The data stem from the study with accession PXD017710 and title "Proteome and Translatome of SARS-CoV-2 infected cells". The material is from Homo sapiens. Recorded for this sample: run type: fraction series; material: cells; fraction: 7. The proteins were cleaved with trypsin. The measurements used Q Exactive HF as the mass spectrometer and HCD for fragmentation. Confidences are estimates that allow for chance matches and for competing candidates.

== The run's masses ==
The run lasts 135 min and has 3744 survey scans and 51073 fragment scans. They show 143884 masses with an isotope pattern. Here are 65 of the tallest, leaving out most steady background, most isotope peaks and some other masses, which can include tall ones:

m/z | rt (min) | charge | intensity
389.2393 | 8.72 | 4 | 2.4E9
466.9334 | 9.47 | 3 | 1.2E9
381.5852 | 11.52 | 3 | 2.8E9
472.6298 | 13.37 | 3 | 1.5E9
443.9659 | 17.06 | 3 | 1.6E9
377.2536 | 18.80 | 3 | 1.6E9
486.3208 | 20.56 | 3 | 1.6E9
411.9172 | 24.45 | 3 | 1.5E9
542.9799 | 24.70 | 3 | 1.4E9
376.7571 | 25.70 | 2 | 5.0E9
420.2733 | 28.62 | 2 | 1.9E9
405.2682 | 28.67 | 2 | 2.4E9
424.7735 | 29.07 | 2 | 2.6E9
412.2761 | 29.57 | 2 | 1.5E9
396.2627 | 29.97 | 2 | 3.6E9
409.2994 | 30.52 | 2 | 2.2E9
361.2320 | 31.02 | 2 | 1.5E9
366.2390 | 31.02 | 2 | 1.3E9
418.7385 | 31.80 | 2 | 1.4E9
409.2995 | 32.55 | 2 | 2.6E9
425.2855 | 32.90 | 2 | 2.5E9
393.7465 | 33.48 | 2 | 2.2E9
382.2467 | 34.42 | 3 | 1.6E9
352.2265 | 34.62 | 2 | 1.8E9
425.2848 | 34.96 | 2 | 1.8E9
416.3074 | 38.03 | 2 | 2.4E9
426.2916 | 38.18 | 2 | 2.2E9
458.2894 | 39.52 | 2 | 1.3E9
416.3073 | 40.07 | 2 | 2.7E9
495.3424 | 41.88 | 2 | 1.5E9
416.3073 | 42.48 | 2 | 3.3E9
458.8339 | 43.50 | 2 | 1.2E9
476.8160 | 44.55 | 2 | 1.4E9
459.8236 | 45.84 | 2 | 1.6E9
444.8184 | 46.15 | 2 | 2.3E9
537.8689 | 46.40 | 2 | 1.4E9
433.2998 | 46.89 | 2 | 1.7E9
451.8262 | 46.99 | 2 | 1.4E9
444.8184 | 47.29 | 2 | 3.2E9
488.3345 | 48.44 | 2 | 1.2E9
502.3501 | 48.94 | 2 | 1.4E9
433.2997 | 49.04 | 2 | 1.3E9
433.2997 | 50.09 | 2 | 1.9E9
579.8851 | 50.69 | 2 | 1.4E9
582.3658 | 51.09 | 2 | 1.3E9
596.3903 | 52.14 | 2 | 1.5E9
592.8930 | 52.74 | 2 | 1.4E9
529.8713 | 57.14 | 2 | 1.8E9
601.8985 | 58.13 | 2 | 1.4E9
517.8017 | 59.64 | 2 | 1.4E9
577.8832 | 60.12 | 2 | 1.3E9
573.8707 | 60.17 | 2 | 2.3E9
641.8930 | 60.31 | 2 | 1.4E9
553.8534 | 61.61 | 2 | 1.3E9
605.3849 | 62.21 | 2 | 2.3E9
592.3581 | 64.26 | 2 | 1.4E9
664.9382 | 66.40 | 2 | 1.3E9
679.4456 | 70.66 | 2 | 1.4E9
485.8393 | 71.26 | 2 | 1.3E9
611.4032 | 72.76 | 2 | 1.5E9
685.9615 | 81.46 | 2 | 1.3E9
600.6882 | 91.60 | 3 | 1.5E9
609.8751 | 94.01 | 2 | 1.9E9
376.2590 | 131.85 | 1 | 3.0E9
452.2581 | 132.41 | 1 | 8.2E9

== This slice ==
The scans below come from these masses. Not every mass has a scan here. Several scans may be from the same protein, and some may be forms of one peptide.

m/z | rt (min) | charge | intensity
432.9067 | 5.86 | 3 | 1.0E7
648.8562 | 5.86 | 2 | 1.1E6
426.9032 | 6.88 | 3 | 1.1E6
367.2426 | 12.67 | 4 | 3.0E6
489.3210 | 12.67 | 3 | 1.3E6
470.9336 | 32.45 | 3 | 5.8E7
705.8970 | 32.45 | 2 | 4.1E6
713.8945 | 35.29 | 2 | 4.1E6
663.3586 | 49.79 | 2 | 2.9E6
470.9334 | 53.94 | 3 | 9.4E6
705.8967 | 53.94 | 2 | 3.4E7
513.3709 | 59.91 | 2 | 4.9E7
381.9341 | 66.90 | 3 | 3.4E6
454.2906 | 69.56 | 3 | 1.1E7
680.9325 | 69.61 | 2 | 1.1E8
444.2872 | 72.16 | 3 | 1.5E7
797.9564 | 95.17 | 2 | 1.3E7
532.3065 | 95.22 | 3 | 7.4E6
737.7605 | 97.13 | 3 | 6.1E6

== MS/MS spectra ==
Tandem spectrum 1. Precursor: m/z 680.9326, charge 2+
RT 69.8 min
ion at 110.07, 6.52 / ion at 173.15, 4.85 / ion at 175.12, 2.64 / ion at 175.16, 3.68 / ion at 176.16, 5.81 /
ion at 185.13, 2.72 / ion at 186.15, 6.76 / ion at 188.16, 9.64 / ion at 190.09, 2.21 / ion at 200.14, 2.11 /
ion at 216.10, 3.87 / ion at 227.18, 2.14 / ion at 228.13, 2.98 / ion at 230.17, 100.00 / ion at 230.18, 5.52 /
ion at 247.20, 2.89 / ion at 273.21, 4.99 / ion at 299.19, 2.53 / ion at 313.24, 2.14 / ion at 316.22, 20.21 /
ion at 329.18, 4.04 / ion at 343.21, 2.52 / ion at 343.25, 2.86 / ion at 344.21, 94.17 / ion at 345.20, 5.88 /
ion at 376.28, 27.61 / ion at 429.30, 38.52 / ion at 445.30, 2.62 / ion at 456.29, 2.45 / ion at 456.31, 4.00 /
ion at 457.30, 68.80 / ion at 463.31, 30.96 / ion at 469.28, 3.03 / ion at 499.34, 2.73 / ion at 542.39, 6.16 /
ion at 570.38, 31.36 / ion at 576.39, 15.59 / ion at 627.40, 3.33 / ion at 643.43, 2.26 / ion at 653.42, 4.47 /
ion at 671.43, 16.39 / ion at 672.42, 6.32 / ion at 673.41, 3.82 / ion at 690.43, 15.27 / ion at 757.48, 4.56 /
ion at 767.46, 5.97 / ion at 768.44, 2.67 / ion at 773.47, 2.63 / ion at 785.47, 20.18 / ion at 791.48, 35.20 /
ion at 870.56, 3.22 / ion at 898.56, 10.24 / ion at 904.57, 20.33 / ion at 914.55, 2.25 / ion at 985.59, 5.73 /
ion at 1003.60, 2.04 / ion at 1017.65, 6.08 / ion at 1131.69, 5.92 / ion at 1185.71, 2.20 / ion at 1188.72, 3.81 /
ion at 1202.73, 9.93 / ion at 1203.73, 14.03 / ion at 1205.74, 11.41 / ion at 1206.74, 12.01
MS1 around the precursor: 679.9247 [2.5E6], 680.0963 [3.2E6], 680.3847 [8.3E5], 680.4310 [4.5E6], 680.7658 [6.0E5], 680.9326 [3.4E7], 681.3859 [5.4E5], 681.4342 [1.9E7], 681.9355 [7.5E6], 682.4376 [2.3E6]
Proposed peptide: (tmt)-NIITNLSK(tmt), 99%
Protein: DNA topoisomerase 1 (TOP1, P11387)
Interpreted peaks: {"376.28": "y1", "463.31": "y2", "576.39": "y3", "690.43": "y4", "791.48": "y5", "904.57": "y6", "1017.65": "y7", "344.21": "b1", "457.30": "b2", "570.38": "b3", "671.43": "b4", "785.47": "b5", "898.56": "b6", "985.59": "b7", "445.30": "y2-H2O", "673.41": "y4-NH3", "773.47": "y5-H2O", "653.42": "b4-H2O", "767.46": "b5-H2O", "768.44": "b5-NH3", "316.22": "a1", "429.30": "a2", "542.39": "a3", "643.43": "a4", "757.48": "a5", "870.56": "a6", "672.42": "p-NH3(2+)", "200.14": "internal NL-CO", "216.10": "internal TN", "227.18": "internal II", "228.13": "internal NL", "329.18": "internal ITN", "230.17": "intact tag"}

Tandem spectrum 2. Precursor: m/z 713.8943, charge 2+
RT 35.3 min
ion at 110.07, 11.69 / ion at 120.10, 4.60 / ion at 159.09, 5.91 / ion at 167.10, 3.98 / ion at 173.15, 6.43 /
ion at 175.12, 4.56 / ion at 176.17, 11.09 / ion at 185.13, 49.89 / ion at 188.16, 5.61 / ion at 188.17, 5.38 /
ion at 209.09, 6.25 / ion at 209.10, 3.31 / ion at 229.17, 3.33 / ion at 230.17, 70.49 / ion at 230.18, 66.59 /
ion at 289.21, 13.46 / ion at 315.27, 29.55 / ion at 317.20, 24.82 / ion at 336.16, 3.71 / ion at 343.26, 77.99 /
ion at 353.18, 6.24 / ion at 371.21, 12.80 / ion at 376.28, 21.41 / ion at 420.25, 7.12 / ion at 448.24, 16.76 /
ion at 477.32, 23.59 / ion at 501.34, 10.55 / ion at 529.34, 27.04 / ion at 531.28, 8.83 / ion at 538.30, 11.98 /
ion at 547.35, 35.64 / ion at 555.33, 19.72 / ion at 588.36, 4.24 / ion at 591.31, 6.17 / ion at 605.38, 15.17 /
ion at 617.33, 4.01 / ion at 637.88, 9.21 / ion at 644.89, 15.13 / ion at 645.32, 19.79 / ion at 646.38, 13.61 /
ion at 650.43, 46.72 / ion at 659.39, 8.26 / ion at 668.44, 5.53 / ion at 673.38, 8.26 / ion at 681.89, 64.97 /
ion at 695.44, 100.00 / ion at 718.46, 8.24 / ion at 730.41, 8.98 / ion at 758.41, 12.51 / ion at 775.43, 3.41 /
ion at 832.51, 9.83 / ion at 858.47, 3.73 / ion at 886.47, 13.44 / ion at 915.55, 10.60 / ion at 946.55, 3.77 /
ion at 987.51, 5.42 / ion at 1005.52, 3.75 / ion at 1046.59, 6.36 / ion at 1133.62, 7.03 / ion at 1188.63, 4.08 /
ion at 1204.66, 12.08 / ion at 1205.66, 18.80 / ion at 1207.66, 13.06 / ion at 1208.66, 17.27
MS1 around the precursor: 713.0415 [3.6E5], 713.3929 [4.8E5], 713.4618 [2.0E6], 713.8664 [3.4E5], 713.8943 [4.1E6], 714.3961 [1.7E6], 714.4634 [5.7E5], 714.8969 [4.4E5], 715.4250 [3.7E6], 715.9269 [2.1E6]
Proposed peptide: (tmt)-SMM(ox)NLQTK(tmt), 90%
Protein: DNA topoisomerase 1 (TOP1, P11387)
Interpreted peaks: {"376.28": "y1", "477.32": "y2", "605.38": "y3", "718.46": "y4", "832.51": "y5", "317.20": "b1", "448.24": "b2", "588.36": "y3-NH3", "915.55": "y6-CH4SO", "1046.59": "y7-CH4SO", "531.28": "b3-CH4SO", "645.32": "b4-CH4SO", "758.41": "b5-CH4SO", "886.47": "b6-CH4SO", "987.51": "b7-CH4SO", "289.21": "a1", "420.25": "a2", "681.89": "p-CH4SO(2+)", "230.17": "intact tag"}

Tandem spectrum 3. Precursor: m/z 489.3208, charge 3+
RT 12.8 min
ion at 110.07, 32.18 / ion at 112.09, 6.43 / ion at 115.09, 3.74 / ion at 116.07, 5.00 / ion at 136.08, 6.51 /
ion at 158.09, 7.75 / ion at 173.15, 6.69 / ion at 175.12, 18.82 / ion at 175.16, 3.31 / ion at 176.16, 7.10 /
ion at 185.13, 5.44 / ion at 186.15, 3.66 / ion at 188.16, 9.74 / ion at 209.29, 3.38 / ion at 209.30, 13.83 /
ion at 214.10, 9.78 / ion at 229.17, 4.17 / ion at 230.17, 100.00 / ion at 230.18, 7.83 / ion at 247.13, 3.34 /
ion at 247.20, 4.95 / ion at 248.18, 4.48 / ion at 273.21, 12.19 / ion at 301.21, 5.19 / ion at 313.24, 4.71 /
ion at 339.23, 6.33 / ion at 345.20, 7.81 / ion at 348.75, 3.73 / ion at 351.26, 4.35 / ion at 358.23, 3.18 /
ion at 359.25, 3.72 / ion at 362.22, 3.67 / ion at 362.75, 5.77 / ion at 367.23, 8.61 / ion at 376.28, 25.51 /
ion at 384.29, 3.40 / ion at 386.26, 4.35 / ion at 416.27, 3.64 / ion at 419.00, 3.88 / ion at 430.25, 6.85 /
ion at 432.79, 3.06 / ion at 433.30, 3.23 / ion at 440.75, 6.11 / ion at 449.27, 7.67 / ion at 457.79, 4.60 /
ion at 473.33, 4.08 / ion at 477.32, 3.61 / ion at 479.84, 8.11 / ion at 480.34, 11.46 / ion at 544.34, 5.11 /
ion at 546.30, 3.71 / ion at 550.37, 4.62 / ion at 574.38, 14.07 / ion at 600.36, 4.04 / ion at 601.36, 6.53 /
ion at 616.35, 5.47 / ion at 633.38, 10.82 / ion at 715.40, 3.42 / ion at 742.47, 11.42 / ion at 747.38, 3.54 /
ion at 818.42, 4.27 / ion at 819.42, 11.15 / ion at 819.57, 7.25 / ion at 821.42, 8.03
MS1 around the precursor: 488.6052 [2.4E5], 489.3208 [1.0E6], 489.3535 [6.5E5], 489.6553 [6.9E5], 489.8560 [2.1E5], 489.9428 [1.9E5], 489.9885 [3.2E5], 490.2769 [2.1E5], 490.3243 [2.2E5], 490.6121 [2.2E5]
Proposed peptide: (tmt)-HK(tmt)PAPTK(tmt), 95%
Protein: CDK5 and ABL1 enzyme substrate 2 (CABLES2, Q9BTV7)
Interpreted peaks: {"376.28": "y1", "477.32": "y2", "574.38": "y3", "742.47": "y5", "550.37": "y6(2+)", "367.23": "b1", "362.75": "b2(2+)", "339.23": "a1", "110.07": "H immonium", "230.17": "intact tag"}

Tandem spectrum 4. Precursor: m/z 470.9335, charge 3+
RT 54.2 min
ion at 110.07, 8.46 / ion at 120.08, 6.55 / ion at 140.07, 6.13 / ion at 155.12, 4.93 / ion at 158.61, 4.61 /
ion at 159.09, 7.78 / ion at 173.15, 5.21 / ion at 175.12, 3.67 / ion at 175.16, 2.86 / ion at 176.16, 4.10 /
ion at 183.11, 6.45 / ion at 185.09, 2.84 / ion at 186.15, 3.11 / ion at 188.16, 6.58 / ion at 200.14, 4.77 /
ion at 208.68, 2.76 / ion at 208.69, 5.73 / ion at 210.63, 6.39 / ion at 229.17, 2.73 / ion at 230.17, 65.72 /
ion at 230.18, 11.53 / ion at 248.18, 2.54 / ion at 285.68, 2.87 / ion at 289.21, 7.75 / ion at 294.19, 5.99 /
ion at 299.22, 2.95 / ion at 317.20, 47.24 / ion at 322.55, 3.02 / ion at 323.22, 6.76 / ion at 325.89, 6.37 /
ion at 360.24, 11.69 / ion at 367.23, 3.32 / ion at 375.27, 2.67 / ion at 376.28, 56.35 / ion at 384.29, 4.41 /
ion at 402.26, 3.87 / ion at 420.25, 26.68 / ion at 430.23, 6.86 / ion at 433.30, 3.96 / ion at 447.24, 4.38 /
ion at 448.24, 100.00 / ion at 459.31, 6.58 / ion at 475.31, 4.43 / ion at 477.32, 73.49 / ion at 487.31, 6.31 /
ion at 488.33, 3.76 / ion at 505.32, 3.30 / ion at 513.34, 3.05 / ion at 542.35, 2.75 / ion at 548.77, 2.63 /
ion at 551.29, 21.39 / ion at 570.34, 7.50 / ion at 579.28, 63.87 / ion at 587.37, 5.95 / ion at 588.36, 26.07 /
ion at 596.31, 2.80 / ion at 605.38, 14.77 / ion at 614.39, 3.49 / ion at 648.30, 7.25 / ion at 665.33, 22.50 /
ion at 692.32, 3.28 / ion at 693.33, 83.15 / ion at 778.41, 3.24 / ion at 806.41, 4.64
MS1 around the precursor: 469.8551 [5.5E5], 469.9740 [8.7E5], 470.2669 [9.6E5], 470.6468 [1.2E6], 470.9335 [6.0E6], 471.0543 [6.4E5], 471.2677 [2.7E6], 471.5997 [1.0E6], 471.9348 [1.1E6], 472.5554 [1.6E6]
Compared with scan 2, this peptide measures about 16.00 Da lighter. Shared peaks include that scan's b1, b2, y1, y2 and y3.
Proposed peptide: (tmt)-SMMNLQTK(tmt), 99%
Protein: DNA topoisomerase 1 (TOP1, P11387)
Interpreted peaks: {"376.28": "y1", "477.32": "y2", "605.38": "y3", "317.20": "b1", "448.24": "b2", "579.28": "b3", "693.33": "b4", "806.41": "b5", "459.31": "y2-H2O", "587.37": "y3-H2O", "588.36": "y3-NH3", "294.19": "y3-H2O(2+)", "430.23": "b2-H2O", "289.21": "a1", "420.25": "a2", "551.29": "a3", "665.33": "a4", "778.41": "a5", "230.17": "intact tag"}

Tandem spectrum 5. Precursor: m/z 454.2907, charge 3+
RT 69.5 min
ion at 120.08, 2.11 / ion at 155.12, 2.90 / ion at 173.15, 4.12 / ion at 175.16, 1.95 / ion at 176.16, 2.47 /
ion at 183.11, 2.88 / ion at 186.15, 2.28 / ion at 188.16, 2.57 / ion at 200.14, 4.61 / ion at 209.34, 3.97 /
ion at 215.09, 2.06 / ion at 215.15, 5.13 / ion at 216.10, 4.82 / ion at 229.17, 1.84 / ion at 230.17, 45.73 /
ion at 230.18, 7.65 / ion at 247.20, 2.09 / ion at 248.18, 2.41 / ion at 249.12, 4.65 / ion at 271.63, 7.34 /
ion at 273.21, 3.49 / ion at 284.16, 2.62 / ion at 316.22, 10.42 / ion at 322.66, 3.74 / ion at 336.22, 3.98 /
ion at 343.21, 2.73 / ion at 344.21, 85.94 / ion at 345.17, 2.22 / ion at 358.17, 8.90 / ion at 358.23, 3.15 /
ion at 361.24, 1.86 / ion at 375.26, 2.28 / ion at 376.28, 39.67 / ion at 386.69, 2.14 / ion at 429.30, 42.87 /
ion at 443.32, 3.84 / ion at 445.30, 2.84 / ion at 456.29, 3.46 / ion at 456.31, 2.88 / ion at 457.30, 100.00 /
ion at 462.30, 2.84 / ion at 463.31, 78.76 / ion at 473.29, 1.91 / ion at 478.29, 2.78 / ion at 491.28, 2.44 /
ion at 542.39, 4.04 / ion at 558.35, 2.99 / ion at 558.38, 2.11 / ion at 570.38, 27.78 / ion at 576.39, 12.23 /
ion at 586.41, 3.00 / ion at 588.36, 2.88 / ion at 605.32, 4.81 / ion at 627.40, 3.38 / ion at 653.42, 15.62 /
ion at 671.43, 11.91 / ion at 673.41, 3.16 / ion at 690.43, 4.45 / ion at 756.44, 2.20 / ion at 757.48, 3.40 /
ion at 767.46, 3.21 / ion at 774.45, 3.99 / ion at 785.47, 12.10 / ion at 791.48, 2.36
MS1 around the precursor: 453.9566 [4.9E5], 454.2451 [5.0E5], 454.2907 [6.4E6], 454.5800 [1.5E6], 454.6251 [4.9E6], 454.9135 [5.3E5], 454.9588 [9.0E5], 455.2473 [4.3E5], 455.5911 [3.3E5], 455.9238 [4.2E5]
The same neutral mass as scan 1, at another charge and at about the same time. Shared peaks include that scan's b3, b4, b5, y1, y2, y3, y4 and y5.
Proposed peptide: (tmt)-NIITNLSK(tmt), 99%
Protein: DNA topoisomerase 1 (TOP1, P11387)
Interpreted peaks: {"376.28": "y1", "463.31": "y2", "576.39": "y3", "690.43": "y4", "791.48": "y5", "344.21": "b1", "457.30": "b2", "570.38": "b3", "671.43": "b4", "785.47": "b5", "445.30": "y2-H2O", "558.38": "y3-H2O", "673.41": "y4-NH3", "774.45": "y5-NH3", "653.42": "b4-H2O", "767.46": "b5-H2O", "316.22": "a1", "429.30": "a2", "542.39": "a3", "757.48": "a5", "216.10": "internal TN", "230.17": "intact tag"}

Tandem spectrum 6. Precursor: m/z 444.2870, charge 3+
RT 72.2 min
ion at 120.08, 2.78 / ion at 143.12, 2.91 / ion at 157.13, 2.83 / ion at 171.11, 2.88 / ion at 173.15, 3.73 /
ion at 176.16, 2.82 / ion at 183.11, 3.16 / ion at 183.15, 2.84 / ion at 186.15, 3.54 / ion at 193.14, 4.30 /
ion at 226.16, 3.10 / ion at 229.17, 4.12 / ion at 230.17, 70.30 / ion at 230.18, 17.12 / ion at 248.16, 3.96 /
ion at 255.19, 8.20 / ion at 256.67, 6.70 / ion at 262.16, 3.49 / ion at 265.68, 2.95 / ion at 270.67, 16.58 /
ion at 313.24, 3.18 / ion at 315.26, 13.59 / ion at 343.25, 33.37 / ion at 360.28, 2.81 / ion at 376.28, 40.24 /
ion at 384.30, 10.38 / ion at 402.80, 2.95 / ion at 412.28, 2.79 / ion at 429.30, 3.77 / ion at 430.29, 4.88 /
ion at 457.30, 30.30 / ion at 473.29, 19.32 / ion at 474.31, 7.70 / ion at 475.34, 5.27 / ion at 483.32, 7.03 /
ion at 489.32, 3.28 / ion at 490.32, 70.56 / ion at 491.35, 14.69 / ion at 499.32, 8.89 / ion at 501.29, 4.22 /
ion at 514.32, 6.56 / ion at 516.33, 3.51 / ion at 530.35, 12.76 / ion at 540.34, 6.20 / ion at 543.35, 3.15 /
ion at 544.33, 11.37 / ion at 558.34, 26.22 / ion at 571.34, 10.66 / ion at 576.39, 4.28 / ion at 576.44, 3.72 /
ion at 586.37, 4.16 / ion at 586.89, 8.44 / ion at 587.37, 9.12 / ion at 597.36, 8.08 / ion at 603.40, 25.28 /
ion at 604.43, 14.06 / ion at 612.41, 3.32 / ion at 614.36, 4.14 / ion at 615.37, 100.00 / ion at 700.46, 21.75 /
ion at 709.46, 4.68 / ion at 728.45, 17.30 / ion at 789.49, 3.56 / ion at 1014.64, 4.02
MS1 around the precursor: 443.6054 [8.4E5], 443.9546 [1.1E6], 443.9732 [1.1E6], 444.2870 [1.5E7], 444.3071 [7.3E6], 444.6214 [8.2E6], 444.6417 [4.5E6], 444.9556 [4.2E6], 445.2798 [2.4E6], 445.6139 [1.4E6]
Proposed peptide: (tmt)-LNTGILNK(tmt), 99%
Protein: DNA topoisomerase 1 (TOP1, P11387)
Interpreted peaks: {"376.28": "y1", "490.32": "y2", "603.40": "y3", "343.25": "b1", "457.30": "b2", "558.34": "b3", "615.37": "b4", "728.45": "b5", "473.29": "y2-NH3", "586.37": "y3-NH3", "540.34": "b3-H2O", "597.36": "b4-H2O", "315.26": "a1", "429.30": "a2", "530.35": "a3", "587.37": "a4", "700.46": "a5", "143.12": "internal GI-CO", "171.11": "internal GI", "230.17": "intact tag"}

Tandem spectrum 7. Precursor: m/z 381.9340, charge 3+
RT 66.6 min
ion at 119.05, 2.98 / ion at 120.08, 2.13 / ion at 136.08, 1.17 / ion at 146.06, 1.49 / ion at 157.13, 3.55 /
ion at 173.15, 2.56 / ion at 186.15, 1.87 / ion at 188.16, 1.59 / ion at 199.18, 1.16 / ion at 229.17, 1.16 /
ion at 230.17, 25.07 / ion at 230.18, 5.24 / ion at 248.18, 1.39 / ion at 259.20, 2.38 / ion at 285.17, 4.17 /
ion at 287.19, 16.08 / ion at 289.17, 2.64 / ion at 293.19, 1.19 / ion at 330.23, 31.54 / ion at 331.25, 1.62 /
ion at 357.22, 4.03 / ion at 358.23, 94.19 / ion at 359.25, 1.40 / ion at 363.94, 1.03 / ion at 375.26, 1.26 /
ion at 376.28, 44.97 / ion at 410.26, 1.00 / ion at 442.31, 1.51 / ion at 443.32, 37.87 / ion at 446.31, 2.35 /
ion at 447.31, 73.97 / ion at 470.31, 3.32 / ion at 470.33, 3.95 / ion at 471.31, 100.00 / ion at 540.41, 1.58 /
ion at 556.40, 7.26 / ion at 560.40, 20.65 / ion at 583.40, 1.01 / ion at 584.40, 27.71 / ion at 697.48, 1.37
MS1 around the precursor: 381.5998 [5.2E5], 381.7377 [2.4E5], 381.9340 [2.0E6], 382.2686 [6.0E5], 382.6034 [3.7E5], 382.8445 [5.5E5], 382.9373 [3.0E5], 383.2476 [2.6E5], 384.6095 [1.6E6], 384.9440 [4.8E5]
Proposed peptide: (tmt)-GAIILAK(tmt), 98%
Protein: Small ribosomal subunit protein uS5 (RPS2, P15880)
Interpreted peaks: {"376.28": "y1", "447.31": "y2", "560.40": "y3", "287.19": "b1", "358.23": "b2", "471.31": "b3", "584.40": "b4", "697.48": "b5", "359.25": "y1-NH3", "259.20": "a1", "330.23": "a2", "443.32": "a3", "556.40": "a4", "230.17": "intact tag"}

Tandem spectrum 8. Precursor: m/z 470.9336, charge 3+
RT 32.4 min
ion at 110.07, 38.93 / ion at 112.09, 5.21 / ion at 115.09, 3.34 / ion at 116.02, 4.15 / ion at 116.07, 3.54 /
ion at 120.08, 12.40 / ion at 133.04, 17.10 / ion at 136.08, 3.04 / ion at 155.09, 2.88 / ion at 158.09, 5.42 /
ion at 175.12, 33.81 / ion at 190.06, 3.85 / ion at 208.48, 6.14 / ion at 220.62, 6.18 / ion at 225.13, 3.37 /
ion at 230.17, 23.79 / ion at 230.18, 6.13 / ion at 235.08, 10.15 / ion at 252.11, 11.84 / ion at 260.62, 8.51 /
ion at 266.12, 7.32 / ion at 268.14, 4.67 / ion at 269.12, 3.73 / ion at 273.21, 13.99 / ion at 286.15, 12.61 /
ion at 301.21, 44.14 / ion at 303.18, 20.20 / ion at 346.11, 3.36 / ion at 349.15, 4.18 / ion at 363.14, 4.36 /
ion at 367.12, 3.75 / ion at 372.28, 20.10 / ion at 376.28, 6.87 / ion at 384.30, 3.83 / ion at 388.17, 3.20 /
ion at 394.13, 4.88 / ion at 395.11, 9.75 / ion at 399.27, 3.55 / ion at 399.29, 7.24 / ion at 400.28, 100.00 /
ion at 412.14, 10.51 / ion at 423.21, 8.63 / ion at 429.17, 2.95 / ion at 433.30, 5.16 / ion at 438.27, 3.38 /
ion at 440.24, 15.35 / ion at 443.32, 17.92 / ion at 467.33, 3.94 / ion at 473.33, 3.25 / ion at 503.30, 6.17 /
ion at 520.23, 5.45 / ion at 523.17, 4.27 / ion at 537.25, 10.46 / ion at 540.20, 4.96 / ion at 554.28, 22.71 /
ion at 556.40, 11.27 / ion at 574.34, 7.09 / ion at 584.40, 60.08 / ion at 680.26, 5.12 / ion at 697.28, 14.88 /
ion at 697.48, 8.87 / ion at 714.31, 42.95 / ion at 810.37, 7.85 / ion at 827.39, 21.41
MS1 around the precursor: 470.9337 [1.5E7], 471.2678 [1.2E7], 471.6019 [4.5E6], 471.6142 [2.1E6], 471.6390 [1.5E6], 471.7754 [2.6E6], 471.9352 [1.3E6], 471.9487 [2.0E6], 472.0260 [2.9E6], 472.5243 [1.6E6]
Proposed peptide: (tmt)-AVAILC(cam)NHQR, 99%
Protein: DNA topoisomerase 1 (TOP1, P11387)
Interpreted peaks: {"175.12": "y1", "303.18": "y2", "440.24": "y3", "220.62": "y3(2+)", "554.28": "y4", "714.31": "y5", "827.39": "y6", "301.21": "b1", "400.28": "b2", "584.40": "b4", "697.48": "b5", "158.09": "y1-NH3", "286.15": "y2-NH3", "423.21": "y3-NH3", "537.25": "y4-NH3", "697.28": "y5-NH3", "349.15": "y5-NH3(2+)", "810.37": "y6-NH3", "273.21": "a1", "372.28": "a2", "443.32": "a3", "556.40": "a4", "252.11": "internal NH", "266.12": "internal HQ", "412.14": "internal C(cam)NH", "540.20": "internal C(cam)NHQ", "110.07": "H immonium", "112.09": "R-NH3 immonium", "133.04": "C(cam) immonium", "230.17": "intact tag"}

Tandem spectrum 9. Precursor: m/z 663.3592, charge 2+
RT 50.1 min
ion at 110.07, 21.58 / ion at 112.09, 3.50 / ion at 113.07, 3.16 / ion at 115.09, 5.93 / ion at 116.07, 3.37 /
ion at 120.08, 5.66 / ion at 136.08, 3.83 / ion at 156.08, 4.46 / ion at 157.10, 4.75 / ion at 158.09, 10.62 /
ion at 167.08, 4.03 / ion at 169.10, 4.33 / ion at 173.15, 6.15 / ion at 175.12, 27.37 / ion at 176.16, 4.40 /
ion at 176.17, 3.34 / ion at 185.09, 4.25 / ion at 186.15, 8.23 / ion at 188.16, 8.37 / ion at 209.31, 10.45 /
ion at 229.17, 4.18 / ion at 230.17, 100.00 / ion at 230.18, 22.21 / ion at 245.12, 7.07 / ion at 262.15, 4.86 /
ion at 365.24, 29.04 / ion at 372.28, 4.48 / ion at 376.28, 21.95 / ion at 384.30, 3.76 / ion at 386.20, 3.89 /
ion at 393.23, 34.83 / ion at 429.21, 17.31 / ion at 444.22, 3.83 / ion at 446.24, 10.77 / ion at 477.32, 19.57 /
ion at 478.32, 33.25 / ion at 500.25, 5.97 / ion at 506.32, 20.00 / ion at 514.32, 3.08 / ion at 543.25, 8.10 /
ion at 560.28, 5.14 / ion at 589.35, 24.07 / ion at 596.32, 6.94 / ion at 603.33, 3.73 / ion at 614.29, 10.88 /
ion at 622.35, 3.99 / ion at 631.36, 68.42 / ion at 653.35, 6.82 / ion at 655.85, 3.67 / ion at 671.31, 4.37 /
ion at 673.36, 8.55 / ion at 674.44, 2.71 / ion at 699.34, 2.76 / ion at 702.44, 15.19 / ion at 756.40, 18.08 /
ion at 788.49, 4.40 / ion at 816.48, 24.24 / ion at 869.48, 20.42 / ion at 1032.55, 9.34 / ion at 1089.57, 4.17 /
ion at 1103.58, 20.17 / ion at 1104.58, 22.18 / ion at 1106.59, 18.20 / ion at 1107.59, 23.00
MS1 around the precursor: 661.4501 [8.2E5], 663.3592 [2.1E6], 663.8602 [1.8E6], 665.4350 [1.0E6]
Proposed peptide: (tmt)-YIM(ox)LNPSSR, 99%
Protein: DNA topoisomerase 1 (TOP1, P11387)
Interpreted peaks: {"175.12": "y1", "262.15": "y2", "446.24": "y4", "560.28": "y5", "673.36": "y6", "393.23": "b1", "506.32": "b2", "653.35": "b3", "158.09": "y1-NH3", "245.12": "y2-NH3", "429.21": "y4-NH3", "543.25": "y5-NH3", "756.40": "y7-CH4SO", "869.48": "y8-CH4SO", "589.35": "b3-CH4SO", "702.44": "b4-CH4SO", "816.48": "b5-CH4SO", "365.24": "a1", "478.32": "a2", "631.36": "p-CH4SO(2+)", "112.09": "R-NH3 immonium", "136.08": "Y immonium", "230.17": "intact tag"}

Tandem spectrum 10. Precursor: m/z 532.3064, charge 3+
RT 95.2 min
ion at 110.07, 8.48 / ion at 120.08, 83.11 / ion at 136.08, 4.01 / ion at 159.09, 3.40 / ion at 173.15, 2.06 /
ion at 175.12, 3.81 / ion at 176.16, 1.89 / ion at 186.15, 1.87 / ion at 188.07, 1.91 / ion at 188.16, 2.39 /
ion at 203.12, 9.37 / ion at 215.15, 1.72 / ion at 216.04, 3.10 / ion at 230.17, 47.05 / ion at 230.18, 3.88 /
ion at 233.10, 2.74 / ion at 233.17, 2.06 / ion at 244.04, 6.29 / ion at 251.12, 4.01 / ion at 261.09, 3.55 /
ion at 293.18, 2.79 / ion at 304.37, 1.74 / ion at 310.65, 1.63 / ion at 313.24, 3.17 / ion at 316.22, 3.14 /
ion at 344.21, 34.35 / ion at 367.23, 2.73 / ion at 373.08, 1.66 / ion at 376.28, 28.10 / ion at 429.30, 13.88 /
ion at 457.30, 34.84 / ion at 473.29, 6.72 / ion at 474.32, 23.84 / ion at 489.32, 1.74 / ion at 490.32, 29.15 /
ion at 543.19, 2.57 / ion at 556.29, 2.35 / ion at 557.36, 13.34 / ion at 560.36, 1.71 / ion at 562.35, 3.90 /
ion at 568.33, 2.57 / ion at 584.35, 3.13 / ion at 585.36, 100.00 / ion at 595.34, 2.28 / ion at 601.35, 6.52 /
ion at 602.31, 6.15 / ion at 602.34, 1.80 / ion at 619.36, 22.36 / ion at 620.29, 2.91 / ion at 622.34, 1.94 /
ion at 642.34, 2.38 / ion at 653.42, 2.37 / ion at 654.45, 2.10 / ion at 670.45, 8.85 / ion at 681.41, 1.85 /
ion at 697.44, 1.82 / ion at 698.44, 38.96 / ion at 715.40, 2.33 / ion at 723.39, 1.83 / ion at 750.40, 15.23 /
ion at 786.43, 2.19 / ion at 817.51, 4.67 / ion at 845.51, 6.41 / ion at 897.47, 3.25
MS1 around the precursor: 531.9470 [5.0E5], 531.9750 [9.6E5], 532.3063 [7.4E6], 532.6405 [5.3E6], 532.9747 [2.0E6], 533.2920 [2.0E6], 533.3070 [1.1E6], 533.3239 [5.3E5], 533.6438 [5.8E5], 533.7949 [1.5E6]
Proposed peptide: (tmt)-NLQLFMENK(tmt), 99%
Protein: DNA topoisomerase 1 (TOP1, P11387) (or a close relative)
Interpreted peaks: {"376.28": "y1", "490.32": "y2", "619.36": "y3", "750.40": "y4", "897.47": "y5", "344.21": "b1", "457.30": "b2", "585.36": "b3", "698.44": "b4", "845.51": "b5", "473.29": "y2-NH3", "601.35": "y3-H2O", "602.34": "y3-NH3", "568.33": "b3-NH3", "681.41": "b4-NH3", "316.22": "a1", "429.30": "a2", "557.36": "a3", "670.45": "a4", "817.51": "a5", "233.10": "internal ME-CO", "261.09": "internal ME", "120.08": "F immonium", "230.17": "intact tag"}

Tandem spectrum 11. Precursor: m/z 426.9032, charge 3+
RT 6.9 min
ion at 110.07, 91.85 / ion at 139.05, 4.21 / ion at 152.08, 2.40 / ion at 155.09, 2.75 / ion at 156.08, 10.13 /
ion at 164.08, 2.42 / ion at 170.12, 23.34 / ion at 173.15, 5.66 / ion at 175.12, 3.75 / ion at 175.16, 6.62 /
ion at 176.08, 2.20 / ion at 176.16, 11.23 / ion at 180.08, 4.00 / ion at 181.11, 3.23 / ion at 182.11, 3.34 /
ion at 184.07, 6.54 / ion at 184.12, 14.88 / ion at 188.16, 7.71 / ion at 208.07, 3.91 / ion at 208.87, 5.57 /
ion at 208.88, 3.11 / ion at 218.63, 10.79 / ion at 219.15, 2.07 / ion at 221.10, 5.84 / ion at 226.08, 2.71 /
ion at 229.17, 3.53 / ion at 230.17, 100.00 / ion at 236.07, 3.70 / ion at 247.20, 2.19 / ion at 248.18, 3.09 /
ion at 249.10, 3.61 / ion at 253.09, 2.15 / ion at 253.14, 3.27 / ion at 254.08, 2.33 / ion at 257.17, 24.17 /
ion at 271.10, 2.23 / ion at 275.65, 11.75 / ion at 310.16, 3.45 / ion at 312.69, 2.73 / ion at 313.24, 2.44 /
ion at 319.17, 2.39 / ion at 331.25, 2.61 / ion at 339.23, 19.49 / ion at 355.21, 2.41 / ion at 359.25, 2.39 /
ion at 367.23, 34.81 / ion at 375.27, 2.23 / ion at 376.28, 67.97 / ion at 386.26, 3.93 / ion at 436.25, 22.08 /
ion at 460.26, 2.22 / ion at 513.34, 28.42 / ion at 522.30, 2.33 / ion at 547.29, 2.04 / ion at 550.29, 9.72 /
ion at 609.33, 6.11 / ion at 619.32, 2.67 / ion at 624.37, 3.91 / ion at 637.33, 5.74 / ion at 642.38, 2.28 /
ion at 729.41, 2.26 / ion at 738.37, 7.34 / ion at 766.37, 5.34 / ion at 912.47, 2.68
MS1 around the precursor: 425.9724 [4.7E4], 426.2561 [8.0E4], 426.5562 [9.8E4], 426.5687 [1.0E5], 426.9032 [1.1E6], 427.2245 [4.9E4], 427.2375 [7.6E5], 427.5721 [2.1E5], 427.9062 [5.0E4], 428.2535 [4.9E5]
Proposed peptide: (tmt)-HS(-h2o)NSEHK(tmt), 90%
Protein: DNA topoisomerase 1 (TOP1, P11387)
Interpreted peaks: {"376.28": "y1", "513.34": "y2", "257.17": "y2(2+)", "642.38": "y3", "729.41": "y4", "912.47": "y6", "367.23": "b1", "184.12": "b1(2+)", "436.25": "b2", "218.63": "b2(2+)", "550.29": "b3", "275.65": "b3(2+)", "637.33": "b4", "319.17": "b4(2+)", "766.37": "b5", "359.25": "y1-NH3", "624.37": "y3-H2O", "312.69": "y3-H2O(2+)", "619.32": "b4-H2O", "310.16": "b4-H2O(2+)", "339.23": "a1", "522.30": "a3", "609.33": "a4", "738.37": "a5", "156.08": "internal S(-h2o)N-CO", "184.07": "internal S(-h2o)N", "253.09": "internal S(-h2o)NS-H2O", "271.10": "internal S(-h2o)NS", "110.07": "H immonium", "230.17": "intact tag"}

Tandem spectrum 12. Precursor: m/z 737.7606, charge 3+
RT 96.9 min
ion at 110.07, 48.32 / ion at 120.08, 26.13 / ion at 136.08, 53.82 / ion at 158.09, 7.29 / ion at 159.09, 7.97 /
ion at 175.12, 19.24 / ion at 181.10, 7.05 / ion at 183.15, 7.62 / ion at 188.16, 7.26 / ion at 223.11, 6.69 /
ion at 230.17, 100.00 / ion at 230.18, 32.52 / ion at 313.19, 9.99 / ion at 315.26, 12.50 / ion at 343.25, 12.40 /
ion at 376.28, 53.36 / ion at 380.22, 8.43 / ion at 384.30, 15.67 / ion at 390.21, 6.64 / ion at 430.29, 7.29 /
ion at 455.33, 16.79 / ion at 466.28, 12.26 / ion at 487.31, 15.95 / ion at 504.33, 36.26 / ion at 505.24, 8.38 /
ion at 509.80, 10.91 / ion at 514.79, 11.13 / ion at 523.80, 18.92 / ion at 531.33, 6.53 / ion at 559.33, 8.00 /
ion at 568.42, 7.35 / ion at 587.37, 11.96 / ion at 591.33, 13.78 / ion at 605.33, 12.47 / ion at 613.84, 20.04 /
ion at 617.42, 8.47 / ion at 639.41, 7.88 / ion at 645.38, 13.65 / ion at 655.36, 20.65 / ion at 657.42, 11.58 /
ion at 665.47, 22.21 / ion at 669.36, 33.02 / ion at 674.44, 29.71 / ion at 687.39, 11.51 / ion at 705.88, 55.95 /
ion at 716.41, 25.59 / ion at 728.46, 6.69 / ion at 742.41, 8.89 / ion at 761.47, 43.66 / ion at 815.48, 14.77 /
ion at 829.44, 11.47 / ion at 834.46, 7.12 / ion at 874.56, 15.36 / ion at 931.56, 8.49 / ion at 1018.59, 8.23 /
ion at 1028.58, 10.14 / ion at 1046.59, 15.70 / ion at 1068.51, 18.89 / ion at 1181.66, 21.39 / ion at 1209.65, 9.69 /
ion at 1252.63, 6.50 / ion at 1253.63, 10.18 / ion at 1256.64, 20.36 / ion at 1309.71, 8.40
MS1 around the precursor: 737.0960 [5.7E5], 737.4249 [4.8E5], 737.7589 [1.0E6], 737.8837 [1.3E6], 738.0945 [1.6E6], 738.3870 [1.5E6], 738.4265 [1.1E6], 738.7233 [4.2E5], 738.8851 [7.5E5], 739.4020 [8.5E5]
Proposed peptide: (tmt)-MRLESLSYQLSGLQK(tmt), 99%
Protein: Lamin-B2 (LMNB2, Q03252)
Interpreted peaks: {"376.28": "y1", "504.33": "y2", "617.42": "y3", "674.44": "y4", "761.47": "y5", "874.56": "y6", "380.22": "b4(2+)", "1046.59": "b7", "523.80": "b7(2+)", "1209.65": "b8", "605.33": "b8(2+)", "669.36": "b9(2+)", "487.31": "y2-NH3", "657.42": "y4-NH3", "742.41": "b4-NH3", "829.44": "b5-NH3", "1028.58": "b7-H2O", "514.79": "b7-H2O(2+)", "1018.59": "a7", "1181.66": "a8", "136.08": "Y immonium", "230.17": "intact tag"}

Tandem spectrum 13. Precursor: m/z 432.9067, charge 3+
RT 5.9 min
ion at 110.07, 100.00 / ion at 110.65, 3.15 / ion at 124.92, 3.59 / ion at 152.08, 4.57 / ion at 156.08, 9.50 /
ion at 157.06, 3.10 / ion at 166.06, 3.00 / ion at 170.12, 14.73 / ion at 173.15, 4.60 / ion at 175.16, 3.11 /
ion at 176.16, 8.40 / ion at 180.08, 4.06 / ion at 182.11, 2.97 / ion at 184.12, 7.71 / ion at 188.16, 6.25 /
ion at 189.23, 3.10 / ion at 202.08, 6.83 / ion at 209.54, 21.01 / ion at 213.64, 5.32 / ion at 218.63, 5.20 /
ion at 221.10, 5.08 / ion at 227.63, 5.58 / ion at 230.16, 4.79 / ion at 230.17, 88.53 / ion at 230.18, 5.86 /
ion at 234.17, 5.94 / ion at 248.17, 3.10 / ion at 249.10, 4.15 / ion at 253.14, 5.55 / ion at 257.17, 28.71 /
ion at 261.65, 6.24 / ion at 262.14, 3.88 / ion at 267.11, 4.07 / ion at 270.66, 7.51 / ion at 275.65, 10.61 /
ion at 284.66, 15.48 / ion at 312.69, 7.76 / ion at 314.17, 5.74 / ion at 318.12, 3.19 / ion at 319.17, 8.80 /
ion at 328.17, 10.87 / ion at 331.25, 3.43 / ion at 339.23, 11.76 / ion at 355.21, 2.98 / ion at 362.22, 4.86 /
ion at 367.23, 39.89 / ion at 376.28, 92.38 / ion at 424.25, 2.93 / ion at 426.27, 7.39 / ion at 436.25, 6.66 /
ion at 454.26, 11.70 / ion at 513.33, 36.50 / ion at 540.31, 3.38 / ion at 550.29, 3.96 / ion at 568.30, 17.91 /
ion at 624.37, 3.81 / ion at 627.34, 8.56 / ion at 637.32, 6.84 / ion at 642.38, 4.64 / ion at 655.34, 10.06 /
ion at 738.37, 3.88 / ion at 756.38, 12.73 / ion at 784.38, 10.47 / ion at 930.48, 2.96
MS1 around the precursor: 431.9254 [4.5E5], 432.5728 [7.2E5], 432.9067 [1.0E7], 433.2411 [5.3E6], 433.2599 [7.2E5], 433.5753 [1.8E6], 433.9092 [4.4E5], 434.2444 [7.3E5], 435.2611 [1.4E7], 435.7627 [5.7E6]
Relative to scan 11, this peptide measures about 18.01 Da heavier. The peaks in common include that scan's b1, b1(2+), y1, y2, y2(2+) and y3. Moved by the same mass, divided by the ion's charge: that scan's b2 to 454.26, b2(2+) to 227.63, b3 to 568.30, b3(2+) to 284.66, b4 to 655.34.
Proposed peptide: (tmt)-HSNSEHK(tmt), 99%
Protein: DNA topoisomerase 1 (TOP1, P11387)
Interpreted peaks: {"376.28": "y1", "513.33": "y2", "257.17": "y2(2+)", "642.38": "y3", "930.48": "y6", "367.23": "b1", "184.12": "b1(2+)", "454.26": "b2", "227.63": "b2(2+)", "568.30": "b3", "284.66": "b3(2+)", "655.34": "b4", "328.17": "b4(2+)", "784.38": "b5", "624.37": "y3-H2O", "312.69": "y3-H2O(2+)", "436.25": "b2-H2O", "218.63": "b2-H2O(2+)", "550.29": "b3-H2O", "275.65": "b3-H2O(2+)", "637.32": "b4-H2O", "319.17": "b4-H2O(2+)", "339.23": "a1", "426.27": "a2", "540.31": "a3", "627.34": "a4", "756.38": "a5", "202.08": "internal SN", "249.10": "internal EH-H2O", "267.11": "internal EH", "110.07": "H immonium", "230.17": "intact tag"}

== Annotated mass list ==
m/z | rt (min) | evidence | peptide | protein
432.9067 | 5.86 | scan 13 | (tmt)-HSNSEHK(tmt) | TOP1
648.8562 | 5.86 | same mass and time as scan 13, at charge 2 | (tmt)-HSNSEHK(tmt) | TOP1
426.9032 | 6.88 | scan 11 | (tmt)-HS(-h2o)NSEHK(tmt) | TOP1
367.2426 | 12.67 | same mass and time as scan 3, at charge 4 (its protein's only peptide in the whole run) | (tmt)-HK(tmt)PAPTK(tmt) | CABLES2 (rests on one peptide)
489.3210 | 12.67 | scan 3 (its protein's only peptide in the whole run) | (tmt)-HK(tmt)PAPTK(tmt) | CABLES2 (rests on one peptide)
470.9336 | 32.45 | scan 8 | (tmt)-AVAILC(cam)NHQR | TOP1
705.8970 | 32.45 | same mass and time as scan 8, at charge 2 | (tmt)-AVAILC(cam)NHQR | TOP1
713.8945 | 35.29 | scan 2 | (tmt)-SMM(ox)NLQTK(tmt) | TOP1
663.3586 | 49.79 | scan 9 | (tmt)-YIM(ox)LNPSSR | TOP1
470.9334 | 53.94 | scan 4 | (tmt)-SMMNLQTK(tmt) | TOP1
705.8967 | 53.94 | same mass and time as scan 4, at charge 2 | (tmt)-SMMNLQTK(tmt) | TOP1
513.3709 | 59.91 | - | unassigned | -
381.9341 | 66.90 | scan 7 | (tmt)-GAIILAK(tmt) | RPS2
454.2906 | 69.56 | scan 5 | (tmt)-NIITNLSK(tmt) | TOP1
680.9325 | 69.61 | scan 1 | (tmt)-NIITNLSK(tmt) | TOP1
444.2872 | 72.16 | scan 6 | (tmt)-LNTGILNK(tmt) | TOP1
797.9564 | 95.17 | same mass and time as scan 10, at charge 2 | (tmt)-NLQLFMENK(tmt) | TOP1 (or a close relative)
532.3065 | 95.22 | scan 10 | (tmt)-NLQLFMENK(tmt) | TOP1 (or a close relative)
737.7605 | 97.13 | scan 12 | (tmt)-MRLESLSYQLSGLQK(tmt) | LMNB2

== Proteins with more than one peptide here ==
- Scans 1, 2, 4, 5, 6, 8, 9, 10, 11 and 13: 7 peptides of DNA topoisomerase 1 (TOP1, P11387). These scans cover residues 49-55, 292-299, 426-434, 550-558, 568-575, 625-634 and 643-650 of its 765 residues. 1 of the peptides could also come from a close relative.